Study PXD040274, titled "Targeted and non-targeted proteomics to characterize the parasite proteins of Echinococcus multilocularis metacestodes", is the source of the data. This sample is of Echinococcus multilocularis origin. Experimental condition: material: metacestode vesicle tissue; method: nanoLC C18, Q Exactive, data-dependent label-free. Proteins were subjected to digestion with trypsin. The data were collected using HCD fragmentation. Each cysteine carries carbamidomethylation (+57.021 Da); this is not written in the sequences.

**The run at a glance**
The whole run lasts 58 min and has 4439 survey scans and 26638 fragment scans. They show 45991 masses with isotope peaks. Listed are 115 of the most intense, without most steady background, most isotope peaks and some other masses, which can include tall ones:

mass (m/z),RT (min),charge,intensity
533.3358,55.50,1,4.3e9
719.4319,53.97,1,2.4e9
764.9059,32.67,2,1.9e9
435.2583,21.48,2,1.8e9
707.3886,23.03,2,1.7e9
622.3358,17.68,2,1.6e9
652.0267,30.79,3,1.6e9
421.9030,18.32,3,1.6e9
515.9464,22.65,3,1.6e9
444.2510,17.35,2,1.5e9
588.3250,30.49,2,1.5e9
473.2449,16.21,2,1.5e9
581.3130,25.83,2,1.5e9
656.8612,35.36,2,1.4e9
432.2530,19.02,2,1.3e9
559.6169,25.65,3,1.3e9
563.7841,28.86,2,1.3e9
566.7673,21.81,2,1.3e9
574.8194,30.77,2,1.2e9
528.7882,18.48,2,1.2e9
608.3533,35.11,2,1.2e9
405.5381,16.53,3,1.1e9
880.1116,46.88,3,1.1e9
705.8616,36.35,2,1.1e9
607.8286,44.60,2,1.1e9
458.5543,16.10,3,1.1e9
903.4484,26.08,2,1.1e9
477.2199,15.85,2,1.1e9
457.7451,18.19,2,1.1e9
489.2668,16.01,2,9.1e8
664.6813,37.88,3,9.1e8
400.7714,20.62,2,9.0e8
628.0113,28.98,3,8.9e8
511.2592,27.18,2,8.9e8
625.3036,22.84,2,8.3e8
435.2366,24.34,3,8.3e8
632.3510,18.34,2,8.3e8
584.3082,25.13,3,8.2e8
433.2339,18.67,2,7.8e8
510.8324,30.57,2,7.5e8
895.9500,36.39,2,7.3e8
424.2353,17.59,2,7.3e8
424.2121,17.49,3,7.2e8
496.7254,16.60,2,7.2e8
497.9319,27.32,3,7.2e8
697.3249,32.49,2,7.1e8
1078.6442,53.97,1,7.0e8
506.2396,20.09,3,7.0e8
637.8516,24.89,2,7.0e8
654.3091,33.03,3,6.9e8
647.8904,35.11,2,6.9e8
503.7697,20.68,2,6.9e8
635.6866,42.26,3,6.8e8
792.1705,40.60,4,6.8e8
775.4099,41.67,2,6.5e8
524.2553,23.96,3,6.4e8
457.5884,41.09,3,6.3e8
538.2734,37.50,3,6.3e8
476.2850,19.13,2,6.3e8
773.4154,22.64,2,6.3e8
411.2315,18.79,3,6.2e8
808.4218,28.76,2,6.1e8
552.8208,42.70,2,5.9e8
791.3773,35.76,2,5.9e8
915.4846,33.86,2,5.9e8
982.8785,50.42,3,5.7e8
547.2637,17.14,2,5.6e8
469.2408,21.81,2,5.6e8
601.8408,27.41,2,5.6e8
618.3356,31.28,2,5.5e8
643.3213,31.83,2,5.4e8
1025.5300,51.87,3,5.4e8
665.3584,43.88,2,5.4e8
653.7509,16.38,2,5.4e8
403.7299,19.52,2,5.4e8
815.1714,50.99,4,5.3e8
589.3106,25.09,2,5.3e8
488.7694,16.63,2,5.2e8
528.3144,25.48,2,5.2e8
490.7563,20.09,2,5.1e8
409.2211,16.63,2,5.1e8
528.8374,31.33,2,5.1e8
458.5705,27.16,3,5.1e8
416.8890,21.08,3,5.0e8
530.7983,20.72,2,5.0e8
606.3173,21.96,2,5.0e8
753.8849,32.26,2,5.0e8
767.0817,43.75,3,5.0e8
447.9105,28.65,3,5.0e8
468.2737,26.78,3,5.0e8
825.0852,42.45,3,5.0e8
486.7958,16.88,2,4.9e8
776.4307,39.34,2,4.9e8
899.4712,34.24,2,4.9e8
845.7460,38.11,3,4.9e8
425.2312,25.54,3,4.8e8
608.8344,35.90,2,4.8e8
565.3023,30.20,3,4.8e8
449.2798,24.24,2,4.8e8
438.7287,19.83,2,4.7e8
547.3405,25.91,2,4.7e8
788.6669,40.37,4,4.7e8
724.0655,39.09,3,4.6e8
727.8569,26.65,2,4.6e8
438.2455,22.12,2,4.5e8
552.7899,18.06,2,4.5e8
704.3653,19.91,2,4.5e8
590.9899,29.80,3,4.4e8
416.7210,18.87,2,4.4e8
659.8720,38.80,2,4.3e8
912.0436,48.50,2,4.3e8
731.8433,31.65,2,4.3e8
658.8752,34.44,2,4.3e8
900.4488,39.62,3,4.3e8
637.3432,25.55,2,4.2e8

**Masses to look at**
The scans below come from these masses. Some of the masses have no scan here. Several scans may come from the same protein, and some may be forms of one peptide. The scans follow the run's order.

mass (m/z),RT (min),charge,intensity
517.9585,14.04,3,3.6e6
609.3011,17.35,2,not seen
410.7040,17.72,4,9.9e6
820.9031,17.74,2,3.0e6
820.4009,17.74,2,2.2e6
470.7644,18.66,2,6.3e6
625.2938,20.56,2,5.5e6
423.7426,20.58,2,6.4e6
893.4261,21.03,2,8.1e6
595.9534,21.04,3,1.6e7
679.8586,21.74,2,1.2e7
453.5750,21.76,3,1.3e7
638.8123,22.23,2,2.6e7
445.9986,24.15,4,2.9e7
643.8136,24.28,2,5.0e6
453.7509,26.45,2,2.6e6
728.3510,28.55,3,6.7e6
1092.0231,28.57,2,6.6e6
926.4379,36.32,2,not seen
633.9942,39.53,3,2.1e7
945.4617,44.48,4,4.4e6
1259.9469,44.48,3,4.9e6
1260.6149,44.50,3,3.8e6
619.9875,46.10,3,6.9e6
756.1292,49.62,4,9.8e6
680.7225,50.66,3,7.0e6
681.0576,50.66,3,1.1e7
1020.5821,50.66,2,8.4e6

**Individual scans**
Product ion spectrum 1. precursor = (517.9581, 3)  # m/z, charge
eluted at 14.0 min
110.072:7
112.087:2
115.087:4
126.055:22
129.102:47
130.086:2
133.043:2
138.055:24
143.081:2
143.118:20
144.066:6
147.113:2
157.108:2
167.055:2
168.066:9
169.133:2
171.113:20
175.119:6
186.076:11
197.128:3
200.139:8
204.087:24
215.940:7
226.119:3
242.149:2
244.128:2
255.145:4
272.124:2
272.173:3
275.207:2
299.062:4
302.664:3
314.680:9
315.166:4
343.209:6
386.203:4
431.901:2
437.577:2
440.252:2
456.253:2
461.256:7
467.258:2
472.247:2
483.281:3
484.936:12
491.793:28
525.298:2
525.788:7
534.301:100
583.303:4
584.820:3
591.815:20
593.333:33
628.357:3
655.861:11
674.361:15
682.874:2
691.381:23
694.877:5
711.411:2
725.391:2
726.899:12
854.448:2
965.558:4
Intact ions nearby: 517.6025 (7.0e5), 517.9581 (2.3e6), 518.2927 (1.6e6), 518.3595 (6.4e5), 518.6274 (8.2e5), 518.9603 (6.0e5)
Interpreted peaks: none
Likeliest peptide: no reliable match

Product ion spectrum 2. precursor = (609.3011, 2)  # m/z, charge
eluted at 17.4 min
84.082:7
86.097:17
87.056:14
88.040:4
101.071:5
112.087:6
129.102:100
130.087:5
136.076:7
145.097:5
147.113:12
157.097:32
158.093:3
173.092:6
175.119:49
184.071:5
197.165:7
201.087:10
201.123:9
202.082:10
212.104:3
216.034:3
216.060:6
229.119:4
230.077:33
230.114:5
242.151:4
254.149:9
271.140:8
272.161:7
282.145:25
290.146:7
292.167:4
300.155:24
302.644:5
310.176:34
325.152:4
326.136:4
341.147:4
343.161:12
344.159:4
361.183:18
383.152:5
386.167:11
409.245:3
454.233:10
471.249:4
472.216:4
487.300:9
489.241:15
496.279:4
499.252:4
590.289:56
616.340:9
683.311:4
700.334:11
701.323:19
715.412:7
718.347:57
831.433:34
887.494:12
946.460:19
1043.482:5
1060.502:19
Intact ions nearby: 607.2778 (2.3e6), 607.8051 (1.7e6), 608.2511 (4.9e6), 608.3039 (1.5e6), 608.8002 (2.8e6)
Interpreted peaks:
m/z 129.102: a2
m/z 718.347: y6
m/z 590.289: y5
m/z 175.119: y1
m/z 831.433: y7
m/z 230.077: int ND
m/z 157.097: b2
m/z 1060.502: y9
m/z 701.323: y6-NH3
m/z 946.460: y8
m/z 361.183: y3
m/z 86.097: imm L/I
m/z 489.241: y4
m/z 87.056: imm N
m/z 343.161: int NDL
m/z 386.167: b4
m/z 700.334: y6-H2O
m/z 202.082: int ND-CO
m/z 201.123: int DL-CO
m/z 271.140: b3
m/z 290.146: y2
m/z 112.087: imm R-NH3
m/z 1043.482: y9-NH3
m/z 101.071: imm Q
m/z 230.114: int QT
m/z 472.216: y4-NH3
m/z 88.040: imm D
m/z 229.119: int DL
m/z 344.159: y3-NH3
m/z 242.151: int LQ
m/z 499.252: b5
m/z 212.104: int QT-H2O
m/z 158.093: y1-NH3
Likeliest peptide: GVNDLQTQADR picked at isotope +1
How sure: 0.99
From: 3'(2'),5'-bisphosphate nucleotidase 1 (A0A068Y375)

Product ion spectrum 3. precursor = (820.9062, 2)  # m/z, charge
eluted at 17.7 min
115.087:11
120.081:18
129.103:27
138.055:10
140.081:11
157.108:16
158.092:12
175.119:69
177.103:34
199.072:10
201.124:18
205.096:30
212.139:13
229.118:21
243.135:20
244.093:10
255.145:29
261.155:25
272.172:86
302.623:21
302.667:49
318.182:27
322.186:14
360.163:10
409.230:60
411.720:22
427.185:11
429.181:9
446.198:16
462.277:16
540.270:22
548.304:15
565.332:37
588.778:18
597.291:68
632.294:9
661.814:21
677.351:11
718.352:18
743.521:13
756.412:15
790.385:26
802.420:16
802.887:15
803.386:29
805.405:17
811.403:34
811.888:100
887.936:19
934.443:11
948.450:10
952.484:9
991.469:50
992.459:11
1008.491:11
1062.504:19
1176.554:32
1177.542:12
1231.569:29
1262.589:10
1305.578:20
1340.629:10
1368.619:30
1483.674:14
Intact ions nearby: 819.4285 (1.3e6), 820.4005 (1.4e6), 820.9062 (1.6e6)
Interpreted peaks:
m/z 811.888: parent-NH3²⁺
m/z 272.172: y2
m/z 175.119: y1
m/z 597.291: y10²⁺
m/z 409.230: y3
m/z 991.469: y8-NH3
m/z 565.332: y4
m/z 811.403: parent-H2O²⁺
m/z 177.103: a2
m/z 1176.554: y10-NH3
m/z 205.096: b2
m/z 1368.619: b12
m/z 255.145: y2-NH3
m/z 1231.569: b11
m/z 318.182: b3
m/z 540.270: y9²⁺
m/z 661.814: y11²⁺
m/z 243.135: int IE
m/z 1305.578: y11-NH3
m/z 1062.504: y9-NH3
m/z 120.081: imm F
m/z 588.778: y10-NH3²⁺
m/z 718.352: y12²⁺
m/z 805.405: y6-NH3
m/z 157.108: y1-H2O
m/z 548.304: y4-NH3
m/z 158.092: y1-NH3
m/z 934.443: y7-NH3
m/z 1008.491: y8
m/z 677.351: y5-NH3
m/z 244.093: int EN
m/z 1340.629: a12
m/z 632.294: b6
Likeliest peptide: GFIENAGEQERHPR picked at isotope +1
How sure: 0.99
From: 3'(2'),5'-bisphosphate nucleotidase 1 (A0A068Y375)

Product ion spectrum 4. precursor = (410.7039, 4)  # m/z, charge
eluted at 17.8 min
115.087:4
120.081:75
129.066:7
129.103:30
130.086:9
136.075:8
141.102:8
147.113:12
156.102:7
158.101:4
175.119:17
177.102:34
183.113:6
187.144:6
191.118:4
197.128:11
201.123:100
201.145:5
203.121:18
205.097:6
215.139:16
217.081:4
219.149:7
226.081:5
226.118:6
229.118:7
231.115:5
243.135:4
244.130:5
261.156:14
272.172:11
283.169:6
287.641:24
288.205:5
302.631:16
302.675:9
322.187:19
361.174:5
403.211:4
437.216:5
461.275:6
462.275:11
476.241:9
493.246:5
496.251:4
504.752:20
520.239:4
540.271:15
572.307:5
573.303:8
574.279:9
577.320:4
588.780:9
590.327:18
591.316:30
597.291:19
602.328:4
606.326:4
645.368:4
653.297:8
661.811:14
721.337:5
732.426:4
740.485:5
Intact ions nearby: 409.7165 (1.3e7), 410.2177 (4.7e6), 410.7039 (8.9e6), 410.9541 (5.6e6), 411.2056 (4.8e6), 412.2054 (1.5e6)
Interpreted peaks:
m/z 120.081: imm F
m/z 177.102: a2
m/z 504.752: y8²⁺
m/z 597.291: y10²⁺
m/z 175.119: y1
m/z 540.271: y9²⁺
m/z 661.811: y11²⁺
m/z 272.172: y2
m/z 476.241: y7²⁺
m/z 588.780: y10-NH3²⁺
m/z 653.297: y11-NH3²⁺
m/z 283.169: y4²⁺
m/z 205.097: b2
m/z 403.211: y6-NH3²⁺
Likeliest peptide: GFIENAGEQERHPR
How sure: 0.99
From: 3'(2'),5'-bisphosphate nucleotidase 1 (A0A068Y375)

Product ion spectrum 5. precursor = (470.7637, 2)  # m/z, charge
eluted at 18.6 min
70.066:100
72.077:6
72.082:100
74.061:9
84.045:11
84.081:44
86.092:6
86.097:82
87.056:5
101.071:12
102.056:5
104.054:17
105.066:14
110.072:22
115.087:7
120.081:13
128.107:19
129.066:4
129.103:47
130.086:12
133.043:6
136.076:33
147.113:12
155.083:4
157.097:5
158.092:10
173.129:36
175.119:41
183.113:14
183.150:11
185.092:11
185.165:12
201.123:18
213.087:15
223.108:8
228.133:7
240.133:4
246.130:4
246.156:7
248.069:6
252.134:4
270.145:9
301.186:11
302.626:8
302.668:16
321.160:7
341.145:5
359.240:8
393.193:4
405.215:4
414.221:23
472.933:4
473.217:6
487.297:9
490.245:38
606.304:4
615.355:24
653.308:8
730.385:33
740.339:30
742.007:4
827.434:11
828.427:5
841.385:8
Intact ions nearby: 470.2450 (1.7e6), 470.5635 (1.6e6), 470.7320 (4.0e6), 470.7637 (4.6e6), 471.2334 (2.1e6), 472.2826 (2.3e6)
Interpreted peaks:
m/z 70.066: imm P
m/z 86.097: imm L/I
m/z 175.119: y1
m/z 730.385: y6
m/z 615.355: y5
m/z 414.221: y7²⁺
m/z 101.071: imm Q
m/z 84.045: imm Q-NH3
m/z 183.150: a2
m/z 827.434: y7
m/z 158.092: y1-NH3
m/z 487.297: y4
m/z 359.240: y3
m/z 246.156: y2
m/z 341.145: int PDQ
m/z 405.215: y7-H2O²⁺
Likeliest peptide: LPDQQLAR
How sure: 0.99
From: Protein ddi1 2 (EmuJ_000898400, A0A068Y9Y4)
Likely interfering peptide: VTSYPSMR, 2+, precursor 470.73. Ions: b2 201.123, y3 393.193, y4 490.245, y5 653.308, y6 740.339, y7 841.385

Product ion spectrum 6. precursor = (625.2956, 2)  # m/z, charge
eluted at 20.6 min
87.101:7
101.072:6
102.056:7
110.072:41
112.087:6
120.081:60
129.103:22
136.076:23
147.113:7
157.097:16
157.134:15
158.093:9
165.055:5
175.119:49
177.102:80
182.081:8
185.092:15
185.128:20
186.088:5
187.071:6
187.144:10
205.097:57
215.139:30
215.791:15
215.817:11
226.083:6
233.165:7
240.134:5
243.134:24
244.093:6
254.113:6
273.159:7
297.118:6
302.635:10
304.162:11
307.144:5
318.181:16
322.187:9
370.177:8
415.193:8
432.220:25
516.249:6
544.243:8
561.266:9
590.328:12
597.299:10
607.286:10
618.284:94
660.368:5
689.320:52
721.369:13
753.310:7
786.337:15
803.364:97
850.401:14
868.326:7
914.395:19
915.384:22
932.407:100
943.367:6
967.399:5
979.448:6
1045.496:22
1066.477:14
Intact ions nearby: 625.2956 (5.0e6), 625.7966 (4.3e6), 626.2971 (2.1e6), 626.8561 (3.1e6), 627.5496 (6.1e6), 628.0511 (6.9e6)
Interpreted peaks:
m/z 932.407: y8
m/z 803.364: y7
m/z 618.284: y5
m/z 177.102: a2
m/z 120.081: imm F
m/z 205.097: b2
m/z 689.320: b7
m/z 175.119: y1
m/z 215.139: int IE-CO
m/z 432.220: y3
m/z 243.134: int IE
m/z 1045.496: y9
m/z 915.384: y8-NH3
m/z 914.395: y8-H2O
m/z 318.181: b3
m/z 786.337: y7-NH3
m/z 304.162: y2
m/z 561.266: b5
m/z 158.093: y1-NH3
m/z 544.243: b5-NH3
m/z 415.193: y3-NH3
m/z 102.056: imm E
m/z 101.072: imm Q
m/z 226.083: int EN-H2O
m/z 187.071: int GE
m/z 112.087: imm R-NH3
m/z 244.093: int EN
m/z 186.088: int NA
Likeliest peptide: GFIENAGEQER
How sure: 0.99
From: 3'(2'),5'-bisphosphate nucleotidase 1 (A0A068Y375)

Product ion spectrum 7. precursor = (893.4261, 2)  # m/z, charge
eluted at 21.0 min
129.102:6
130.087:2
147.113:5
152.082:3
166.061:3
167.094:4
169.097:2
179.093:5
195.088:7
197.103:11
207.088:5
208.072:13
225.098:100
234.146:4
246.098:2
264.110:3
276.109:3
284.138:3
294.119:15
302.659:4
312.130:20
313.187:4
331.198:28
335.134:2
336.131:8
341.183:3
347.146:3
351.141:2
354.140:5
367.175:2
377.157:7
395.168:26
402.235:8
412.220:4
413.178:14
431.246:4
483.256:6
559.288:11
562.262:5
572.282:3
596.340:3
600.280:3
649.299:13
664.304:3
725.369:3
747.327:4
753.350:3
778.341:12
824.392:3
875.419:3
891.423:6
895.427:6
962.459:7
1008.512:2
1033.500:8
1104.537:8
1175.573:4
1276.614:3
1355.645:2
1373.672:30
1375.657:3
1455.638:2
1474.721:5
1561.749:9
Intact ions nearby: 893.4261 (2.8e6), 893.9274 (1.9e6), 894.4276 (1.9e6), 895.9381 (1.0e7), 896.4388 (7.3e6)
Interpreted peaks:
m/z 225.098: b2
m/z 1373.672: y14
m/z 331.198: y3
m/z 395.168: b4-H2O
m/z 312.130: b3
m/z 294.119: b3-H2O
m/z 413.178: b4
m/z 649.299: y6
m/z 778.341: y7
m/z 197.103: a2
m/z 1561.749: y16
m/z 1033.500: y10
m/z 1104.537: y11
m/z 402.235: y4
m/z 962.459: y9
m/z 891.423: y8
m/z 129.102: y1-H2O
m/z 483.256: int PTAAAA
m/z 895.427: b10
m/z 1474.721: y15
m/z 207.088: b2-H2O
m/z 147.113: y1
m/z 562.262: y5
m/z 1175.573: y12
m/z 234.146: y2
m/z 412.220: int PTAAA
m/z 313.187: y3-H2O
m/z 753.350: b8
m/z 341.183: int PTAA
m/z 824.392: b9
m/z 284.138: a3
m/z 664.304: b7-H2O
m/z 1276.614: y13
m/z 169.097: int AP
m/z 130.087: y1-NH3
m/z 1008.512: b11
Likeliest peptide: SHSTPTAAAAIESCAPSK
How sure: 0.99
From: 3'(2'),5'-bisphosphate nucleotidase 1 (A0A068Y375)

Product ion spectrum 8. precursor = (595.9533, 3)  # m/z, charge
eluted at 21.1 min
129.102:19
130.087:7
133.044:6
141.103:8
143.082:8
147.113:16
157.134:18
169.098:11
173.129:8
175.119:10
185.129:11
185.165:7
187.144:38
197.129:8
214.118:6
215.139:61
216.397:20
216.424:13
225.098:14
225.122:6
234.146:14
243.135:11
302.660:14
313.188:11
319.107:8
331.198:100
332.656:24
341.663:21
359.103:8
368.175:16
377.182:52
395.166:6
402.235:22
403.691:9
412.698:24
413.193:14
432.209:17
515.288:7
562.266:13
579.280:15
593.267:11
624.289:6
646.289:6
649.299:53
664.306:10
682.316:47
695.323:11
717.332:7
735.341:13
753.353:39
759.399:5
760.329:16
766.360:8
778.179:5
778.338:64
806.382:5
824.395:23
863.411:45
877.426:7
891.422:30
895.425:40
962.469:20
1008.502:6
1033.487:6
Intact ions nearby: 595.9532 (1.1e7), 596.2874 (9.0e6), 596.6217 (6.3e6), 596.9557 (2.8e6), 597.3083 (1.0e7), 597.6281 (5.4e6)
The same neutral mass as scan 7, in a different charge state and at about the same time. Shared peaks include that scan's y3, y4, y5, y6, y7, y8, y9 and y10.
Interpreted peaks:
m/z 331.198: y3
m/z 778.338: y7
m/z 215.139: int IE-CO
m/z 649.299: y6
m/z 377.182: b8²⁺
m/z 682.316: b7
m/z 895.425: b10
m/z 753.353: b8
m/z 891.422: y8
m/z 412.698: b9²⁺
m/z 332.656: b7-H2O²⁺
m/z 824.395: b9
m/z 402.235: y4
m/z 341.663: b7²⁺
m/z 962.469: y9
m/z 129.102: y1-H2O
m/z 157.134: int AI-CO
m/z 147.113: y1
m/z 760.329: y7-H2O
m/z 368.175: b8-H2O²⁺
m/z 579.280: y12-H2O²⁺
m/z 234.146: y2
m/z 225.098: b2
m/z 735.341: b8-H2O
m/z 562.266: y5
m/z 185.129: int AI
m/z 243.135: int IE
m/z 169.098: int AP
m/z 313.188: y3-H2O
m/z 593.267: b6-H2O
m/z 664.306: b7-H2O
m/z 403.691: b9-H2O²⁺
m/z 319.107: int SCA
m/z 143.082: int AA
m/z 141.103: int AP-CO
m/z 130.087: y1-NH3
m/z 877.426: b10-H2O
m/z 1033.487: y10
m/z 133.044: imm C(cam)
m/z 214.118: int AAA
m/z 395.166: b4-H2O
m/z 225.122: int IE-H2O
m/z 1008.502: b11
m/z 806.382: b9-H2O
Likeliest peptide: SHSTPTAAAAIESCAPSK
How sure: 0.99
From: 3'(2'),5'-bisphosphate nucleotidase 1 (A0A068Y375)

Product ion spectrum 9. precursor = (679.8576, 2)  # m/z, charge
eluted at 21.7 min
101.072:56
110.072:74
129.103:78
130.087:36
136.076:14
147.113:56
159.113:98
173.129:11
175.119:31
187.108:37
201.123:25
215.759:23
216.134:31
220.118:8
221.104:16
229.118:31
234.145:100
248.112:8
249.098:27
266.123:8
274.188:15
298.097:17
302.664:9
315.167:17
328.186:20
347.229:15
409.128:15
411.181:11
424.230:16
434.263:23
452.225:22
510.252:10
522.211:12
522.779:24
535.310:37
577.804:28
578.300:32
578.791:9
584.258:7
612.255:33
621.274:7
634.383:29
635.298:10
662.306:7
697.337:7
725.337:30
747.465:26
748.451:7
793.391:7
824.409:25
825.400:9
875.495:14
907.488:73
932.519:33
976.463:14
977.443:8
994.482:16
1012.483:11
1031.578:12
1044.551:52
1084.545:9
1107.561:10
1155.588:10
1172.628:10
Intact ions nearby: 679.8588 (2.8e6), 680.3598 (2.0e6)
Interpreted peaks:
m/z 234.145: y2
m/z 159.113: a2
m/z 129.103: y1-H2O
m/z 110.072: imm H
m/z 907.488: y8
m/z 147.113: y1
m/z 101.072: imm Q
m/z 1044.551: y9
m/z 535.310: y5
m/z 187.108: b2
m/z 130.087: y1-NH3
m/z 612.255: b5
m/z 578.300: y10-NH3²⁺
m/z 216.134: y2-H2O
m/z 725.337: b6
m/z 634.383: y6
m/z 577.804: y10-H2O²⁺
m/z 747.465: y7
m/z 201.123: int VT
m/z 824.409: b7
m/z 522.779: y9²⁺
m/z 434.263: y4
m/z 452.225: b4
m/z 315.167: b3
m/z 298.097: int HC
m/z 424.230: a4
m/z 994.482: b9-H2O
m/z 347.229: y3
m/z 173.129: int VT-CO
m/z 411.181: int HCI
m/z 1012.483: b9
m/z 510.252: int HCIV
m/z 1155.588: y10-NH3
m/z 1107.561: b10-H2O
m/z 266.123: int QH
m/z 584.258: a5
Likeliest peptide: SVQHCIVTSLSK
How sure: 0.99
From: 3'(2'),5'-bisphosphate nucleotidase 1 (A0A068Y375)

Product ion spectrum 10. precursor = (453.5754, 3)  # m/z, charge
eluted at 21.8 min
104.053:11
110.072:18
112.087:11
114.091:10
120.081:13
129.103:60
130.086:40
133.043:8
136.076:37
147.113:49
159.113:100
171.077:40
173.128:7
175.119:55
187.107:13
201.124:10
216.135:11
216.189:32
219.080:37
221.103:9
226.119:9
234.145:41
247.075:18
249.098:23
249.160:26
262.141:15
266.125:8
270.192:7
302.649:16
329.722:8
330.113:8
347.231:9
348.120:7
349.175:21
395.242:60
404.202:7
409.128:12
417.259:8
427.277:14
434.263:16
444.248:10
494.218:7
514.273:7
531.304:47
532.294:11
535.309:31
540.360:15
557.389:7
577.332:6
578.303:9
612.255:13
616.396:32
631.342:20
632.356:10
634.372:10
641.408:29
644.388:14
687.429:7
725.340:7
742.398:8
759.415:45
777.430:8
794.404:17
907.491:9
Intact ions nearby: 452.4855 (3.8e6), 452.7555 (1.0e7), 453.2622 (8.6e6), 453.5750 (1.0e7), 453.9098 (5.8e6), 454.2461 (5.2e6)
The same neutral mass as scan 9, in a different charge state and at about the same time. Recurring here: scan 9's b6, y1, y2, y3, y4, y5, y6 and y8.
Interpreted peaks:
m/z 159.113: a2
m/z 129.103: y1-H2O
m/z 147.113: y1
m/z 234.145: y2
m/z 130.086: y1-NH3
m/z 535.309: y5
m/z 110.072: imm H
m/z 434.263: y4
m/z 187.107: b2
m/z 612.255: b5
m/z 216.135: y2-H2O
m/z 634.372: y6
m/z 907.491: y8
m/z 347.231: y3
m/z 133.043: imm C(cam)
m/z 725.340: b6
Likeliest peptide: SVQHCIVTSLSK
How sure: 0.99
From: 3'(2'),5'-bisphosphate nucleotidase 1 (A0A068Y375)

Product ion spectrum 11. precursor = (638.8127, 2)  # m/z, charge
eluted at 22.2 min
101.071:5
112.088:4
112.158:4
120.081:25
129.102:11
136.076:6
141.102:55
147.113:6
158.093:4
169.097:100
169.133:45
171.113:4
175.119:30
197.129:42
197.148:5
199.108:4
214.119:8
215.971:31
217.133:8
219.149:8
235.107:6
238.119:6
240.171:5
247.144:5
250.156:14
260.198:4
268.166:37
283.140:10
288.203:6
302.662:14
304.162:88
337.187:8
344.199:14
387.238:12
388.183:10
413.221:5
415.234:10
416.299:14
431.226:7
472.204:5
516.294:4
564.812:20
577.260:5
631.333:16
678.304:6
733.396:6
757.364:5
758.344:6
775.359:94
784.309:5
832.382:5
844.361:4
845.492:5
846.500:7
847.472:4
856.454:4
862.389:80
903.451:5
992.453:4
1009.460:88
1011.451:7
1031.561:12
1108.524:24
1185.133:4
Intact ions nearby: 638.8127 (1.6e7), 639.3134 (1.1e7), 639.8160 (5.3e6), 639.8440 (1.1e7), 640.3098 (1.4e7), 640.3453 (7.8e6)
Interpreted peaks:
m/z 169.097: b2
m/z 775.359: y7
m/z 304.162: y2
m/z 1009.460: y9
m/z 862.389: y8
m/z 141.102: a2
m/z 169.133: int PV-CO
m/z 197.129: int PV
m/z 268.166: b3
m/z 175.119: y1
m/z 120.081: imm F
m/z 1108.524: y10
m/z 250.156: b3-H2O
m/z 344.199: int PVF
m/z 387.238: a4
m/z 388.183: y7²⁺
m/z 415.234: b4
m/z 219.149: int VF-CO
m/z 431.226: int PVFS
m/z 678.304: y6
m/z 235.107: int FS
m/z 472.204: int PTTGD
m/z 247.144: int VF
m/z 240.171: a3
m/z 577.260: y5
m/z 158.093: y1-NH3
m/z 171.113: int PT-CO
m/z 199.108: int PT
m/z 112.088: imm R-NH3
Likeliest peptide: APVFSPTTGDER
How sure: 0.99
From: 3'(2'),5'-bisphosphate nucleotidase 1 (A0A068Y375)

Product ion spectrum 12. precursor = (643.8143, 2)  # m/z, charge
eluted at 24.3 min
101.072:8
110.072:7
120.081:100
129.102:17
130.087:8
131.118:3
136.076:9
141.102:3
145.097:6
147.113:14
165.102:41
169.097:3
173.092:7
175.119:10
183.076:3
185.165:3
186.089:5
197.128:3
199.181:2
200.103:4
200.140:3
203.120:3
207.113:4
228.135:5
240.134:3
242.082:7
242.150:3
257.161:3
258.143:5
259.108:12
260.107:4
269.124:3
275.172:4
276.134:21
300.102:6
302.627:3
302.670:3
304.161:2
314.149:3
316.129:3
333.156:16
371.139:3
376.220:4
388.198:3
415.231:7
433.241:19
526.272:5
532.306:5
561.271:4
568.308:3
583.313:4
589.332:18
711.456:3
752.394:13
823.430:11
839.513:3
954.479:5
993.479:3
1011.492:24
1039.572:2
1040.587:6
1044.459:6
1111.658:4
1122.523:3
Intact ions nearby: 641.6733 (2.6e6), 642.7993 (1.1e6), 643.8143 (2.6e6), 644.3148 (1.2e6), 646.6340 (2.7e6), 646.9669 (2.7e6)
Interpreted peaks:
m/z 120.081: imm F
m/z 1011.492: y10
m/z 276.134: b2
m/z 433.241: y4
m/z 589.332: y6
m/z 129.102: y1-H2O
m/z 333.156: b3
m/z 147.113: y1
m/z 752.394: y7
m/z 259.108: b2-NH3
m/z 823.430: y8
m/z 136.076: imm Y
m/z 101.072: imm Q
m/z 130.087: y1-NH3
m/z 415.231: y4-H2O
m/z 954.479: y9
m/z 258.143: y2-NH3
m/z 532.306: y5
m/z 186.089: int QG
m/z 376.220: y3
m/z 275.172: y2
m/z 561.271: y11-H2O²⁺
m/z 260.107: int GMA
m/z 257.161: y2-H2O
m/z 316.129: b3-NH3
m/z 993.479: y10-H2O
Likeliest peptide: FQGMAYGVGTQK
How sure: 0.99
From: Protein ddi1 2 (EmuJ_000898400, A0A068Y9Y4)

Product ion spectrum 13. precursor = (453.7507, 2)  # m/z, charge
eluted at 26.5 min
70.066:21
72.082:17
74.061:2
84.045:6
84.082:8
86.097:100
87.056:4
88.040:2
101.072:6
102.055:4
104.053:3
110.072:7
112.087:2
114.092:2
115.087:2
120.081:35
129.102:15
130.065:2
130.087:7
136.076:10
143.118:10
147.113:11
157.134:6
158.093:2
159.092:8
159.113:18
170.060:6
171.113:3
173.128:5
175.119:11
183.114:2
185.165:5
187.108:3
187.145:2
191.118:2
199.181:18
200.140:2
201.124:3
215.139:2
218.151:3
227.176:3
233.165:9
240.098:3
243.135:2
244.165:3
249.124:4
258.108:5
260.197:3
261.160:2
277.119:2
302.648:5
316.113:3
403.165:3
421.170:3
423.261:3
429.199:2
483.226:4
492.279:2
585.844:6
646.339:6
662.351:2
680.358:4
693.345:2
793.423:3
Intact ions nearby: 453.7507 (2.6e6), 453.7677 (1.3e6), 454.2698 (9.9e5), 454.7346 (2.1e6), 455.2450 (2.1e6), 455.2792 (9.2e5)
Interpreted peaks: none
Likeliest peptide: no reliable match

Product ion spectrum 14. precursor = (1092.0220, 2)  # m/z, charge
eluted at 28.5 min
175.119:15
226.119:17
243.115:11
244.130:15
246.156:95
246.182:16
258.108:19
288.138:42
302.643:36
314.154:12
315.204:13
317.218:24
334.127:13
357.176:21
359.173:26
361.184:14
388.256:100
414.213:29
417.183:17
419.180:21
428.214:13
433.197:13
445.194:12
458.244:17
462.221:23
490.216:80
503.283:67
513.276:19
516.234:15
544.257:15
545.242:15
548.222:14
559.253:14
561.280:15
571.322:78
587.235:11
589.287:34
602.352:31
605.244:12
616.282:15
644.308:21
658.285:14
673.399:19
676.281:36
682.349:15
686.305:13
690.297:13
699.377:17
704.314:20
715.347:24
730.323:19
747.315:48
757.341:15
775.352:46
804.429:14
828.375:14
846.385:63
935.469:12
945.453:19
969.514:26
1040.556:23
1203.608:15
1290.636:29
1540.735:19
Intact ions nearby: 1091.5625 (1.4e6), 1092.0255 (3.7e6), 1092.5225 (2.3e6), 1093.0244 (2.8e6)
Interpreted peaks:
m/z 246.156: y2
m/z 571.322: y5
m/z 1290.636: y12
m/z 969.514: y9
m/z 1040.556: y10
m/z 1540.735: y14
m/z 730.323: b8
m/z 699.377: y6
m/z 226.119: b3-H2O
m/z 682.349: y6-NH3
m/z 1203.608: y11
m/z 175.119: y1
m/z 244.130: b3
m/z 361.184: y3
Likeliest peptide: VSGVDGQSYSYAGNVQPIDAR
How sure: 0.99
From: 3'(2'),5'-bisphosphate nucleotidase 1 (A0A068Y375)

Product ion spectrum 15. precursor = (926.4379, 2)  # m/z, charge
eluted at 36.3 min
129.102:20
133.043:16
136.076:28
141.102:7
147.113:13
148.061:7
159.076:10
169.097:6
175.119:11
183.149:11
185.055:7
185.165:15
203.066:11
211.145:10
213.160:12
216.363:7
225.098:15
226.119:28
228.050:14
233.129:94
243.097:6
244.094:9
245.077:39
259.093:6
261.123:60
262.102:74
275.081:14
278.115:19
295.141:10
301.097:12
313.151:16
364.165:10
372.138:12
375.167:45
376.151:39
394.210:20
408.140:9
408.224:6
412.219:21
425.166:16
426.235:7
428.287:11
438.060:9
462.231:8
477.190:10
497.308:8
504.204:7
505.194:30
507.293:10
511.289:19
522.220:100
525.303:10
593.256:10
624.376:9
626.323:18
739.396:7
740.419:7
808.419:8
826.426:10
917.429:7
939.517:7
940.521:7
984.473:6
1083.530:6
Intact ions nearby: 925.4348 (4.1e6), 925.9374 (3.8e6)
Interpreted peaks:
m/z 522.220: y4
m/z 262.102: y2
m/z 375.167: int PYN
m/z 245.077: y2-NH3
m/z 505.194: y4-NH3
m/z 136.076: imm Y
m/z 412.219: int PQSV
m/z 511.289: int PQSVV
m/z 425.166: y3
m/z 313.151: int PQS
m/z 133.043: imm C(cam)
m/z 183.149: a2
m/z 525.303: b5
m/z 507.293: b5-H2O
m/z 295.141: int PQS-H2O
m/z 593.256: y5
m/z 211.145: b2
m/z 826.426: b8
m/z 408.140: y3-NH3
m/z 624.376: b6
m/z 244.094: y2-H2O
m/z 808.419: b8-H2O
m/z 497.308: a5
m/z 739.396: b7
m/z 504.204: y4-H2O
m/z 940.521: b9+i
m/z 426.235: b4
m/z 939.517: b9
m/z 148.061: y1
m/z 408.224: b4-H2O
Likeliest peptide: IPQSVVDSLCASAPYNE picked at isotope +2
How sure: 0.99
From: 3'(2'),5'-bisphosphate nucleotidase 1 (A0A068Y375)

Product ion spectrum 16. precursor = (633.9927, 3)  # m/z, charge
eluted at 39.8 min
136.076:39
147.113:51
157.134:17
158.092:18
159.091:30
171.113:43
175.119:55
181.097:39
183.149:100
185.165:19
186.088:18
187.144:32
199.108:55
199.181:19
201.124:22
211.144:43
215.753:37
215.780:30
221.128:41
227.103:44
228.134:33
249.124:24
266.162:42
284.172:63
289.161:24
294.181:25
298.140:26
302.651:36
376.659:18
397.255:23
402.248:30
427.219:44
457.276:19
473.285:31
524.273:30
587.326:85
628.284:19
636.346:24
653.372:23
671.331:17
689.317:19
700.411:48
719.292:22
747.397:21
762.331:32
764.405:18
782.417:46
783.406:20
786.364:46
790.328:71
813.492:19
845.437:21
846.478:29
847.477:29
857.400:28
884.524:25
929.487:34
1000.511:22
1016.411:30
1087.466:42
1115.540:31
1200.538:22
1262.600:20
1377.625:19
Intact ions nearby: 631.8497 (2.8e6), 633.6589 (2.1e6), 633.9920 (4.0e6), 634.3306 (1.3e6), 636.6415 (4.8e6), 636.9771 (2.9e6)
Interpreted peaks:
m/z 587.326: y6
m/z 790.328: b6
m/z 175.119: y1
m/z 700.411: y7
m/z 1087.466: b9
m/z 228.134: int IGG
m/z 762.331: a6
m/z 473.285: y5
m/z 159.091: imm W
m/z 402.248: y4
m/z 1016.411: b8
m/z 298.140: int APE
m/z 884.524: y9
m/z 289.161: y3
m/z 719.292: b5
m/z 1200.538: b10
m/z 813.492: y8
m/z 158.092: y1-NH3
Likeliest peptide: RWDTCAPEALINAIGGR
How sure: 0.90
From: 3'(2'),5'-bisphosphate nucleotidase 1 (A0A068Y375)
Likely interfering peptide: LPPTLDFDAFEQQIHK, 3+, precursor 633.66. Ions: y1 147.113, b2 211.144, y2 284.172, y3 397.255, y5 653.372, y6 782.417, y7 929.487, y9 1115.540

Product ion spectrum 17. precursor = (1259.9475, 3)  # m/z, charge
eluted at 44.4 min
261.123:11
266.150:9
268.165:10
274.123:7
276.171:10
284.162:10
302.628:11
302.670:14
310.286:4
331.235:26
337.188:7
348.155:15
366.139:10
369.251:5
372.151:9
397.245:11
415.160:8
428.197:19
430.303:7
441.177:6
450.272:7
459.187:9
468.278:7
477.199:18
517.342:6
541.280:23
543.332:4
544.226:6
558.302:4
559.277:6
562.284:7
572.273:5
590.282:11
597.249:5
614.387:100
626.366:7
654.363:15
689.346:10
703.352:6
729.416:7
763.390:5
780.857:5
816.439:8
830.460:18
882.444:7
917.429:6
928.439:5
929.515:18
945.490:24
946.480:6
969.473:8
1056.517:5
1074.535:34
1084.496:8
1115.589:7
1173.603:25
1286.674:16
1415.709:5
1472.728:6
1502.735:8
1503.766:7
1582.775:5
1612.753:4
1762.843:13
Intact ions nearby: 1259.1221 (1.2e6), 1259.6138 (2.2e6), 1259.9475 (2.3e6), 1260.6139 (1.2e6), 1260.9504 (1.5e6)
Interpreted peaks:
m/z 614.387: y6
m/z 1074.535: y10
m/z 331.235: y3
m/z 1173.603: y11
m/z 945.490: y9
m/z 541.280: int PGICI
m/z 428.197: int PGIC
m/z 830.460: y8
m/z 477.199: int PYSE
m/z 929.515: b8
m/z 1286.674: y12
m/z 654.363: int PGICII
m/z 348.155: int PYS
m/z 1762.843: y16
m/z 590.282: int PYSEL
m/z 261.123: int PY
m/z 397.245: int PSVL
m/z 284.162: int PSV
m/z 268.165: int PGI
m/z 276.171: b2
m/z 689.346: int PYSELV
m/z 266.150: int PSV-H2O
m/z 372.151: int NEQ
m/z 1502.735: y14
m/z 415.160: int GNNE
m/z 816.439: b7
m/z 468.278: int PSVLA
m/z 430.303: y4
m/z 1115.589: b10
m/z 729.416: y7
m/z 274.123: int IC
m/z 1472.728: b13
m/z 517.342: y5
m/z 703.352: b6
m/z 1056.517: b19²⁺
m/z 1415.709: y13
m/z 543.332: b5
m/z 558.302: b10²⁺
Likeliest peptide: KFPGICIIGEEDLGNNEQPYSELVEDTDPSVLAK picked at isotope +1
How sure: 0.80
Alternative assignments: KFPGICIIGEEDLGNN(+0.98)EQPYSELVEDTDPSVLAK (confidence 0.05); KFPGICIIGEEDLGN(+0.98)NEQPYSELVEDTDPSVLAK (confidence 0.05)
The 1 Da shift has two readings: isotope or deamidation.
From: 3'(2'),5'-bisphosphate nucleotidase 1 (A0A068Y375)

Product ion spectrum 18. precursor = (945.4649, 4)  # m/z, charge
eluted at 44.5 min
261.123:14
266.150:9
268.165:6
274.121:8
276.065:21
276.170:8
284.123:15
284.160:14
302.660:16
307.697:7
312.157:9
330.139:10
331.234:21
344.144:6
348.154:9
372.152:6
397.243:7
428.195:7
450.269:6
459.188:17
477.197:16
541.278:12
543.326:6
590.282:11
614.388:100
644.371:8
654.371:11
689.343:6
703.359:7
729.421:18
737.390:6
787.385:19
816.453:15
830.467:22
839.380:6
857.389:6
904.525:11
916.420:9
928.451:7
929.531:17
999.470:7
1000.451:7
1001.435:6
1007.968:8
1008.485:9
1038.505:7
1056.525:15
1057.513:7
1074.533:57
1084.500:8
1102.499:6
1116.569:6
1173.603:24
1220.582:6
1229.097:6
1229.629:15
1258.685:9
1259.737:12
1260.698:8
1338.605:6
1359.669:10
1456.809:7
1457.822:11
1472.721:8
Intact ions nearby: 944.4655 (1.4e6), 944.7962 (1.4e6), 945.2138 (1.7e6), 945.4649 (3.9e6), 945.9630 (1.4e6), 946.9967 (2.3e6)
Interpreted peaks:
m/z 614.388: y6
m/z 1074.533: y10
m/z 1173.603: y11
m/z 830.467: y8
m/z 331.234: y3
m/z 729.421: y7
m/z 929.531: b8
m/z 477.197: int PYSE
m/z 1056.525: b19²⁺
m/z 816.453: b7
m/z 261.123: int PY
m/z 284.160: int PSV
m/z 541.278: int PGICI
m/z 590.282: int PYSEL
m/z 1359.669: b12
m/z 266.150: int PSV-H2O
m/z 348.154: int PYS
m/z 1472.721: b13
m/z 1007.968: b18²⁺
m/z 276.170: b2
m/z 274.121: int IC
m/z 428.195: int PGIC
m/z 397.243: int PSVL
m/z 703.359: b6
m/z 999.470: b18-NH3²⁺
m/z 928.451: y9-NH3
m/z 1057.513: y10-NH3
m/z 307.697: y6²⁺
m/z 543.326: b5
m/z 344.144: int VED
m/z 372.152: int NEQ
m/z 268.165: int PGI
Likeliest peptide: KFPGICIIGEEDLGNNEQPYSELVEDTDPSVLAK picked at isotope +2
How sure: 0.55
Alternative assignments: KFPGICIIGEEDLGNN(+0.98)EQPYSELVEDTDPSVLAK picked at isotope +1 (confidence 0.15); KFPGICIIGEEDLGN(+0.98)NEQPYSELVEDTDPSVLAK picked at isotope +1 (confidence 0.15)
The 1 Da shift has two readings: isotope or deamidation.
From: 3'(2'),5'-bisphosphate nucleotidase 1 (A0A068Y375)

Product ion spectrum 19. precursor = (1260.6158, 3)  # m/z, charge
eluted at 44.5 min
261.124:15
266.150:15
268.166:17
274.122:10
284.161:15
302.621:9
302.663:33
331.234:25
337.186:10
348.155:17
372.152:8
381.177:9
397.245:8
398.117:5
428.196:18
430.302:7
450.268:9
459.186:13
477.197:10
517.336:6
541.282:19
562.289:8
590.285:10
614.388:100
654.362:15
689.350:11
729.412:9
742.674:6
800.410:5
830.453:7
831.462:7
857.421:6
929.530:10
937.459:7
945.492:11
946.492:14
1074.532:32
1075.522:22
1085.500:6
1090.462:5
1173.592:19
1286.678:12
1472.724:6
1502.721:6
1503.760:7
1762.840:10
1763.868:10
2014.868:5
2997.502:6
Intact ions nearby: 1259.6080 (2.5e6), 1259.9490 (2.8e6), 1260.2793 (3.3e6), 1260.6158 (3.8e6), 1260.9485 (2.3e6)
Interpreted peaks:
m/z 614.388: y6
m/z 1074.532: y10
m/z 331.234: y3
m/z 541.282: int PGICI
m/z 1173.592: y11
m/z 428.196: int PGIC
m/z 348.155: int PYS
m/z 268.166: int PGI
m/z 266.150: int PSV-H2O
m/z 284.161: int PSV
m/z 654.362: int PGICII
m/z 946.492: y9+i
m/z 1286.678: y12
m/z 945.492: y9
m/z 689.350: int PYSELV
m/z 929.530: b8
m/z 590.285: int PYSEL
m/z 1762.840: y16
m/z 477.197: int PYSE
m/z 729.412: y7
m/z 372.152: int NEQ
m/z 397.245: int PSVL
m/z 430.302: y4
m/z 937.459: y17-NH3²⁺
m/z 831.462: y8+i
m/z 830.453: y8
m/z 1472.724: b13
m/z 517.336: y5
Likeliest peptide: KFPGICIIGEEDLGNNEQPYSELVEDTDPSVLAK picked at isotope +3
How sure: 0.85
From: 3'(2'),5'-bisphosphate nucleotidase 1 (A0A068Y375)

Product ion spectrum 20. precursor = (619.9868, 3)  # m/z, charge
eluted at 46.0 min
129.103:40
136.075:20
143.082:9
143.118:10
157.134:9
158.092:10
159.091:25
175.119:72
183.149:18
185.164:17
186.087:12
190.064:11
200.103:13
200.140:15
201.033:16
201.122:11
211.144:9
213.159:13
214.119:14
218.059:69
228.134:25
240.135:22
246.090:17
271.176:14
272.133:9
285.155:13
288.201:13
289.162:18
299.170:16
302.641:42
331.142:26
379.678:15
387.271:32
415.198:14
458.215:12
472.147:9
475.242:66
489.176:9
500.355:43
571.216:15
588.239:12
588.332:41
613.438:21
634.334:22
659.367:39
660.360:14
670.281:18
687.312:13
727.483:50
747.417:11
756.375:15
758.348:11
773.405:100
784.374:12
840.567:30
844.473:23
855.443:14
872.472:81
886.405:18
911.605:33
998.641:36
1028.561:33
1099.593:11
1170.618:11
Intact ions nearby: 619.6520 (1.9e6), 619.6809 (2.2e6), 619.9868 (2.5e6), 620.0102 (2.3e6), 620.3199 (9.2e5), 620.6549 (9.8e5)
Interpreted peaks: none
Likeliest peptide: no confident match
Several fragments fit a peptide of similar m/z: GCIVDSNLSALNLIVIR, 3+, precursor 619.68. Ions: y1 175.119, b2 218.059, y2 288.201, b3 331.142, y3 387.271, y4 500.355, y5 613.438, y6 727.483, y7 840.567, y8 911.605, y9 998.641

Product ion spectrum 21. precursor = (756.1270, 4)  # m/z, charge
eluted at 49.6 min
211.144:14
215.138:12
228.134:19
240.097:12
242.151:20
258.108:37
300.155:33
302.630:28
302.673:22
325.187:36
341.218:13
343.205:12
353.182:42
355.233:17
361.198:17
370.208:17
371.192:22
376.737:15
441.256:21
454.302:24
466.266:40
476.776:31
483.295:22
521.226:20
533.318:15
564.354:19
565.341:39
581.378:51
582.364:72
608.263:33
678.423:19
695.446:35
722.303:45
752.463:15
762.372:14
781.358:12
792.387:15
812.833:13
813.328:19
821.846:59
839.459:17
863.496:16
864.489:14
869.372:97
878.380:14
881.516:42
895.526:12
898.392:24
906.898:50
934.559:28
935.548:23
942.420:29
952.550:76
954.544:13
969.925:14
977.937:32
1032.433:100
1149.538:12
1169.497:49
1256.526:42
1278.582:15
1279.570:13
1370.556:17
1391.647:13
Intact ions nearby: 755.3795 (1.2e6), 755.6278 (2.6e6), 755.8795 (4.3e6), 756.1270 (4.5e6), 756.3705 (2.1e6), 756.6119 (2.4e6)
Interpreted peaks: none
Likeliest peptide: unidentified

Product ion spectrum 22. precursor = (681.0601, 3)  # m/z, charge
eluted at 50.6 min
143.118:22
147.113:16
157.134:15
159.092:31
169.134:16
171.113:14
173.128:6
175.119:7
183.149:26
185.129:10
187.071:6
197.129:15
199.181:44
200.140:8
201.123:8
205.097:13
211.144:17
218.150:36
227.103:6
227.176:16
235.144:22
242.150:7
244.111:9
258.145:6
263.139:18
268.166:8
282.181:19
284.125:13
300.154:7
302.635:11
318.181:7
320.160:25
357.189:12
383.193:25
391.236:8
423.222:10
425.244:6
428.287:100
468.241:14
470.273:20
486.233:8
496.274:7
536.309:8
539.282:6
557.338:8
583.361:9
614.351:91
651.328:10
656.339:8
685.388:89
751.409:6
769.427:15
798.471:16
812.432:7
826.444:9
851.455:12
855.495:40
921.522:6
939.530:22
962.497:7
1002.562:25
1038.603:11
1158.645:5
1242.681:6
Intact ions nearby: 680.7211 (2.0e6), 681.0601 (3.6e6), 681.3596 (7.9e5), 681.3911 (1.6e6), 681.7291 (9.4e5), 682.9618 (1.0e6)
Interpreted peaks:
m/z 428.287: y4
m/z 614.351: y6
m/z 685.388: y7
m/z 199.181: a2
m/z 855.495: y9
m/z 218.150: y2
m/z 159.092: imm W
m/z 183.149: int PI-CO
m/z 1002.562: y10
m/z 143.118: int GL-CO
m/z 939.530: b9
m/z 470.273: b4
m/z 282.181: int PIA
m/z 211.144: int PI
m/z 227.176: b2
m/z 798.471: y8
m/z 147.113: y1
m/z 157.134: int LA-CO
m/z 769.427: b7
m/z 171.113: int GL
m/z 284.125: int GEP
m/z 205.097: int FG
m/z 357.189: int IWG
m/z 1038.603: b10
m/z 185.129: int LA
m/z 583.361: b5
m/z 201.123: y2-NH3
m/z 486.233: int WGLE
m/z 200.140: y2-H2O
m/z 300.154: int GLE
m/z 318.181: int FGL
m/z 242.150: int GLA
m/z 751.409: b7-H2O
m/z 921.522: b9-H2O
m/z 187.071: int EG
m/z 227.103: int EP
m/z 1242.681: b12
m/z 1158.645: y12
Likeliest peptide: LIWGLEGLGVFGLAGEPIAK picked at isotope +1
How sure: 0.99
From: 3'(2'),5'-bisphosphate nucleotidase 1 (A0A068Y375)

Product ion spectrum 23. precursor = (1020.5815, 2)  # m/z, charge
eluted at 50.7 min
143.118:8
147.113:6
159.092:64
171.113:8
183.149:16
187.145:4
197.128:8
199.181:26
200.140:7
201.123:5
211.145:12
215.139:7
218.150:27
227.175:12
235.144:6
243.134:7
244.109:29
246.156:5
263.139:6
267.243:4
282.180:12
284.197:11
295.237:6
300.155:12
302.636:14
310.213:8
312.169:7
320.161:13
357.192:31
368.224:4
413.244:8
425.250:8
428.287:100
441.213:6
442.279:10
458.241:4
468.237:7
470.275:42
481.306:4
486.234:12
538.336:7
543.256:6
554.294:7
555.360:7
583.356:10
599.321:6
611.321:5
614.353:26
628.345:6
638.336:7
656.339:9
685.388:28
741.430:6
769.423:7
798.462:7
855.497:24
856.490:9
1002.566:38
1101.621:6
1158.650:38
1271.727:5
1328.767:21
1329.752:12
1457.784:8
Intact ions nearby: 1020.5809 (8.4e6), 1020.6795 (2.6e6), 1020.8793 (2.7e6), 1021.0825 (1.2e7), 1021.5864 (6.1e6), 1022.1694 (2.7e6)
Interpreted peaks:
m/z 428.287: y4
m/z 159.092: imm W
m/z 470.275: b4
m/z 1158.650: y12
m/z 1002.566: y10
m/z 357.192: int IWG
m/z 244.109: int WG
m/z 685.388: y7
m/z 218.150: y2
m/z 614.353: y6
m/z 199.181: a2
m/z 855.497: y9
m/z 1328.767: y14
m/z 183.149: int PI-CO
m/z 282.180: int PIA
m/z 227.175: b2
m/z 211.145: int PI
m/z 486.234: int WGLE
m/z 300.155: int GLE
m/z 442.279: a4
m/z 583.356: b5
m/z 143.118: int GL-CO
m/z 171.113: int GL
m/z 1457.784: y15
m/z 798.462: y8
m/z 769.423: b7
m/z 555.360: a5
m/z 215.139: int LE-CO
m/z 200.140: y2-H2O
m/z 243.134: int LE
m/z 147.113: y1
m/z 1101.621: y11
m/z 741.430: a7
m/z 201.123: y2-NH3
m/z 1271.727: y13
Likeliest peptide: LIWGLEGLGVFGLAGEPIAK
How sure: 0.99
From: 3'(2'),5'-bisphosphate nucleotidase 1 (A0A068Y375)

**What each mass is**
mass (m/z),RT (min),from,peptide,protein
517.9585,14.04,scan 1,unknown,-
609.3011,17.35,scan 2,GVNDLQTQADR picked at isotope +1,"3'(2'),5'-bisphosphate nucleotidase 1 (A0A068Y375)"
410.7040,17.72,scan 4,GFIENAGEQERHPR,"3'(2'),5'-bisphosphate nucleotidase 1 (A0A068Y375)"
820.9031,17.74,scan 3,GFIENAGEQERHPR picked at isotope +1,"3'(2'),5'-bisphosphate nucleotidase 1 (A0A068Y375)"
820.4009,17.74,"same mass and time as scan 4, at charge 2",GFIENAGEQERHPR,"3'(2'),5'-bisphosphate nucleotidase 1 (A0A068Y375)"
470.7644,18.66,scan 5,LPDQQLAR,Protein ddi1 2 (A0A068Y9Y4)
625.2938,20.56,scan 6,GFIENAGEQER,"3'(2'),5'-bisphosphate nucleotidase 1 (A0A068Y375)"
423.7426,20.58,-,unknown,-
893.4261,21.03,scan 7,SHSTPTAAAAIESCAPSK,"3'(2'),5'-bisphosphate nucleotidase 1 (A0A068Y375)"
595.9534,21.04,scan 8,SHSTPTAAAAIESCAPSK,"3'(2'),5'-bisphosphate nucleotidase 1 (A0A068Y375)"
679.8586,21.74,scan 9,SVQHCIVTSLSK,"3'(2'),5'-bisphosphate nucleotidase 1 (A0A068Y375)"
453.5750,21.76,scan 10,SVQHCIVTSLSK,"3'(2'),5'-bisphosphate nucleotidase 1 (A0A068Y375)"
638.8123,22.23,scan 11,APVFSPTTGDER,"3'(2'),5'-bisphosphate nucleotidase 1 (A0A068Y375)"
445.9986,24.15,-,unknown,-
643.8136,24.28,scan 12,FQGMAYGVGTQK,Protein ddi1 2 (A0A068Y9Y4)
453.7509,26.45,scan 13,unknown,-
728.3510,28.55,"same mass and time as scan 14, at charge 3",VSGVDGQSYSYAGNVQPIDAR,"3'(2'),5'-bisphosphate nucleotidase 1 (A0A068Y375)"
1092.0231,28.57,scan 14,VSGVDGQSYSYAGNVQPIDAR,"3'(2'),5'-bisphosphate nucleotidase 1 (A0A068Y375)"
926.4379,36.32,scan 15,IPQSVVDSLCASAPYNE picked at isotope +2,"3'(2'),5'-bisphosphate nucleotidase 1 (A0A068Y375)"
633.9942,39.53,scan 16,RWDTCAPEALINAIGGR,"3'(2'),5'-bisphosphate nucleotidase 1 (A0A068Y375)"
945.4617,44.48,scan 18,KFPGICIIGEEDLGNNEQPYSELVEDTDPSVLAK picked at isotope +2 (uncertain),"3'(2'),5'-bisphosphate nucleotidase 1 (A0A068Y375)"
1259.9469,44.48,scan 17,KFPGICIIGEEDLGNNEQPYSELVEDTDPSVLAK picked at isotope +1 (uncertain),"3'(2'),5'-bisphosphate nucleotidase 1 (A0A068Y375)"
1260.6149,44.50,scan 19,KFPGICIIGEEDLGNNEQPYSELVEDTDPSVLAK picked at isotope +3,"3'(2'),5'-bisphosphate nucleotidase 1 (A0A068Y375)"
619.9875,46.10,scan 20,unknown,-
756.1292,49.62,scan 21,unknown,-
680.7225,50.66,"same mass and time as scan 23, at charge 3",LIWGLEGLGVFGLAGEPIAK,"3'(2'),5'-bisphosphate nucleotidase 1 (A0A068Y375)"
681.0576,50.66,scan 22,LIWGLEGLGVFGLAGEPIAK picked at isotope +1,"3'(2'),5'-bisphosphate nucleotidase 1 (A0A068Y375)"
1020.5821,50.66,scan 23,LIWGLEGLGVFGLAGEPIAK,"3'(2'),5'-bisphosphate nucleotidase 1 (A0A068Y375)"

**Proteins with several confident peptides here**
- Scans 2, 3, 4, 6, 7, 8, 9, 10, 11, 14, 15, 16, 17, 18, 19, 22 and 23: 11 peptides of 3'(2'),5'-bisphosphate nucleotidase 1 (A0A068Y375). These scans cover residues 39-95, 158-171, 179-210, 219-236, 267-304 and 322-338 of its 338 residues.
- Scans 5 and 12: 2 peptides of Protein ddi1 2 (EmuJ_000898400, A0A068Y9Y4). These scans cover residues 117-124 and 244-255 of its 390 residues.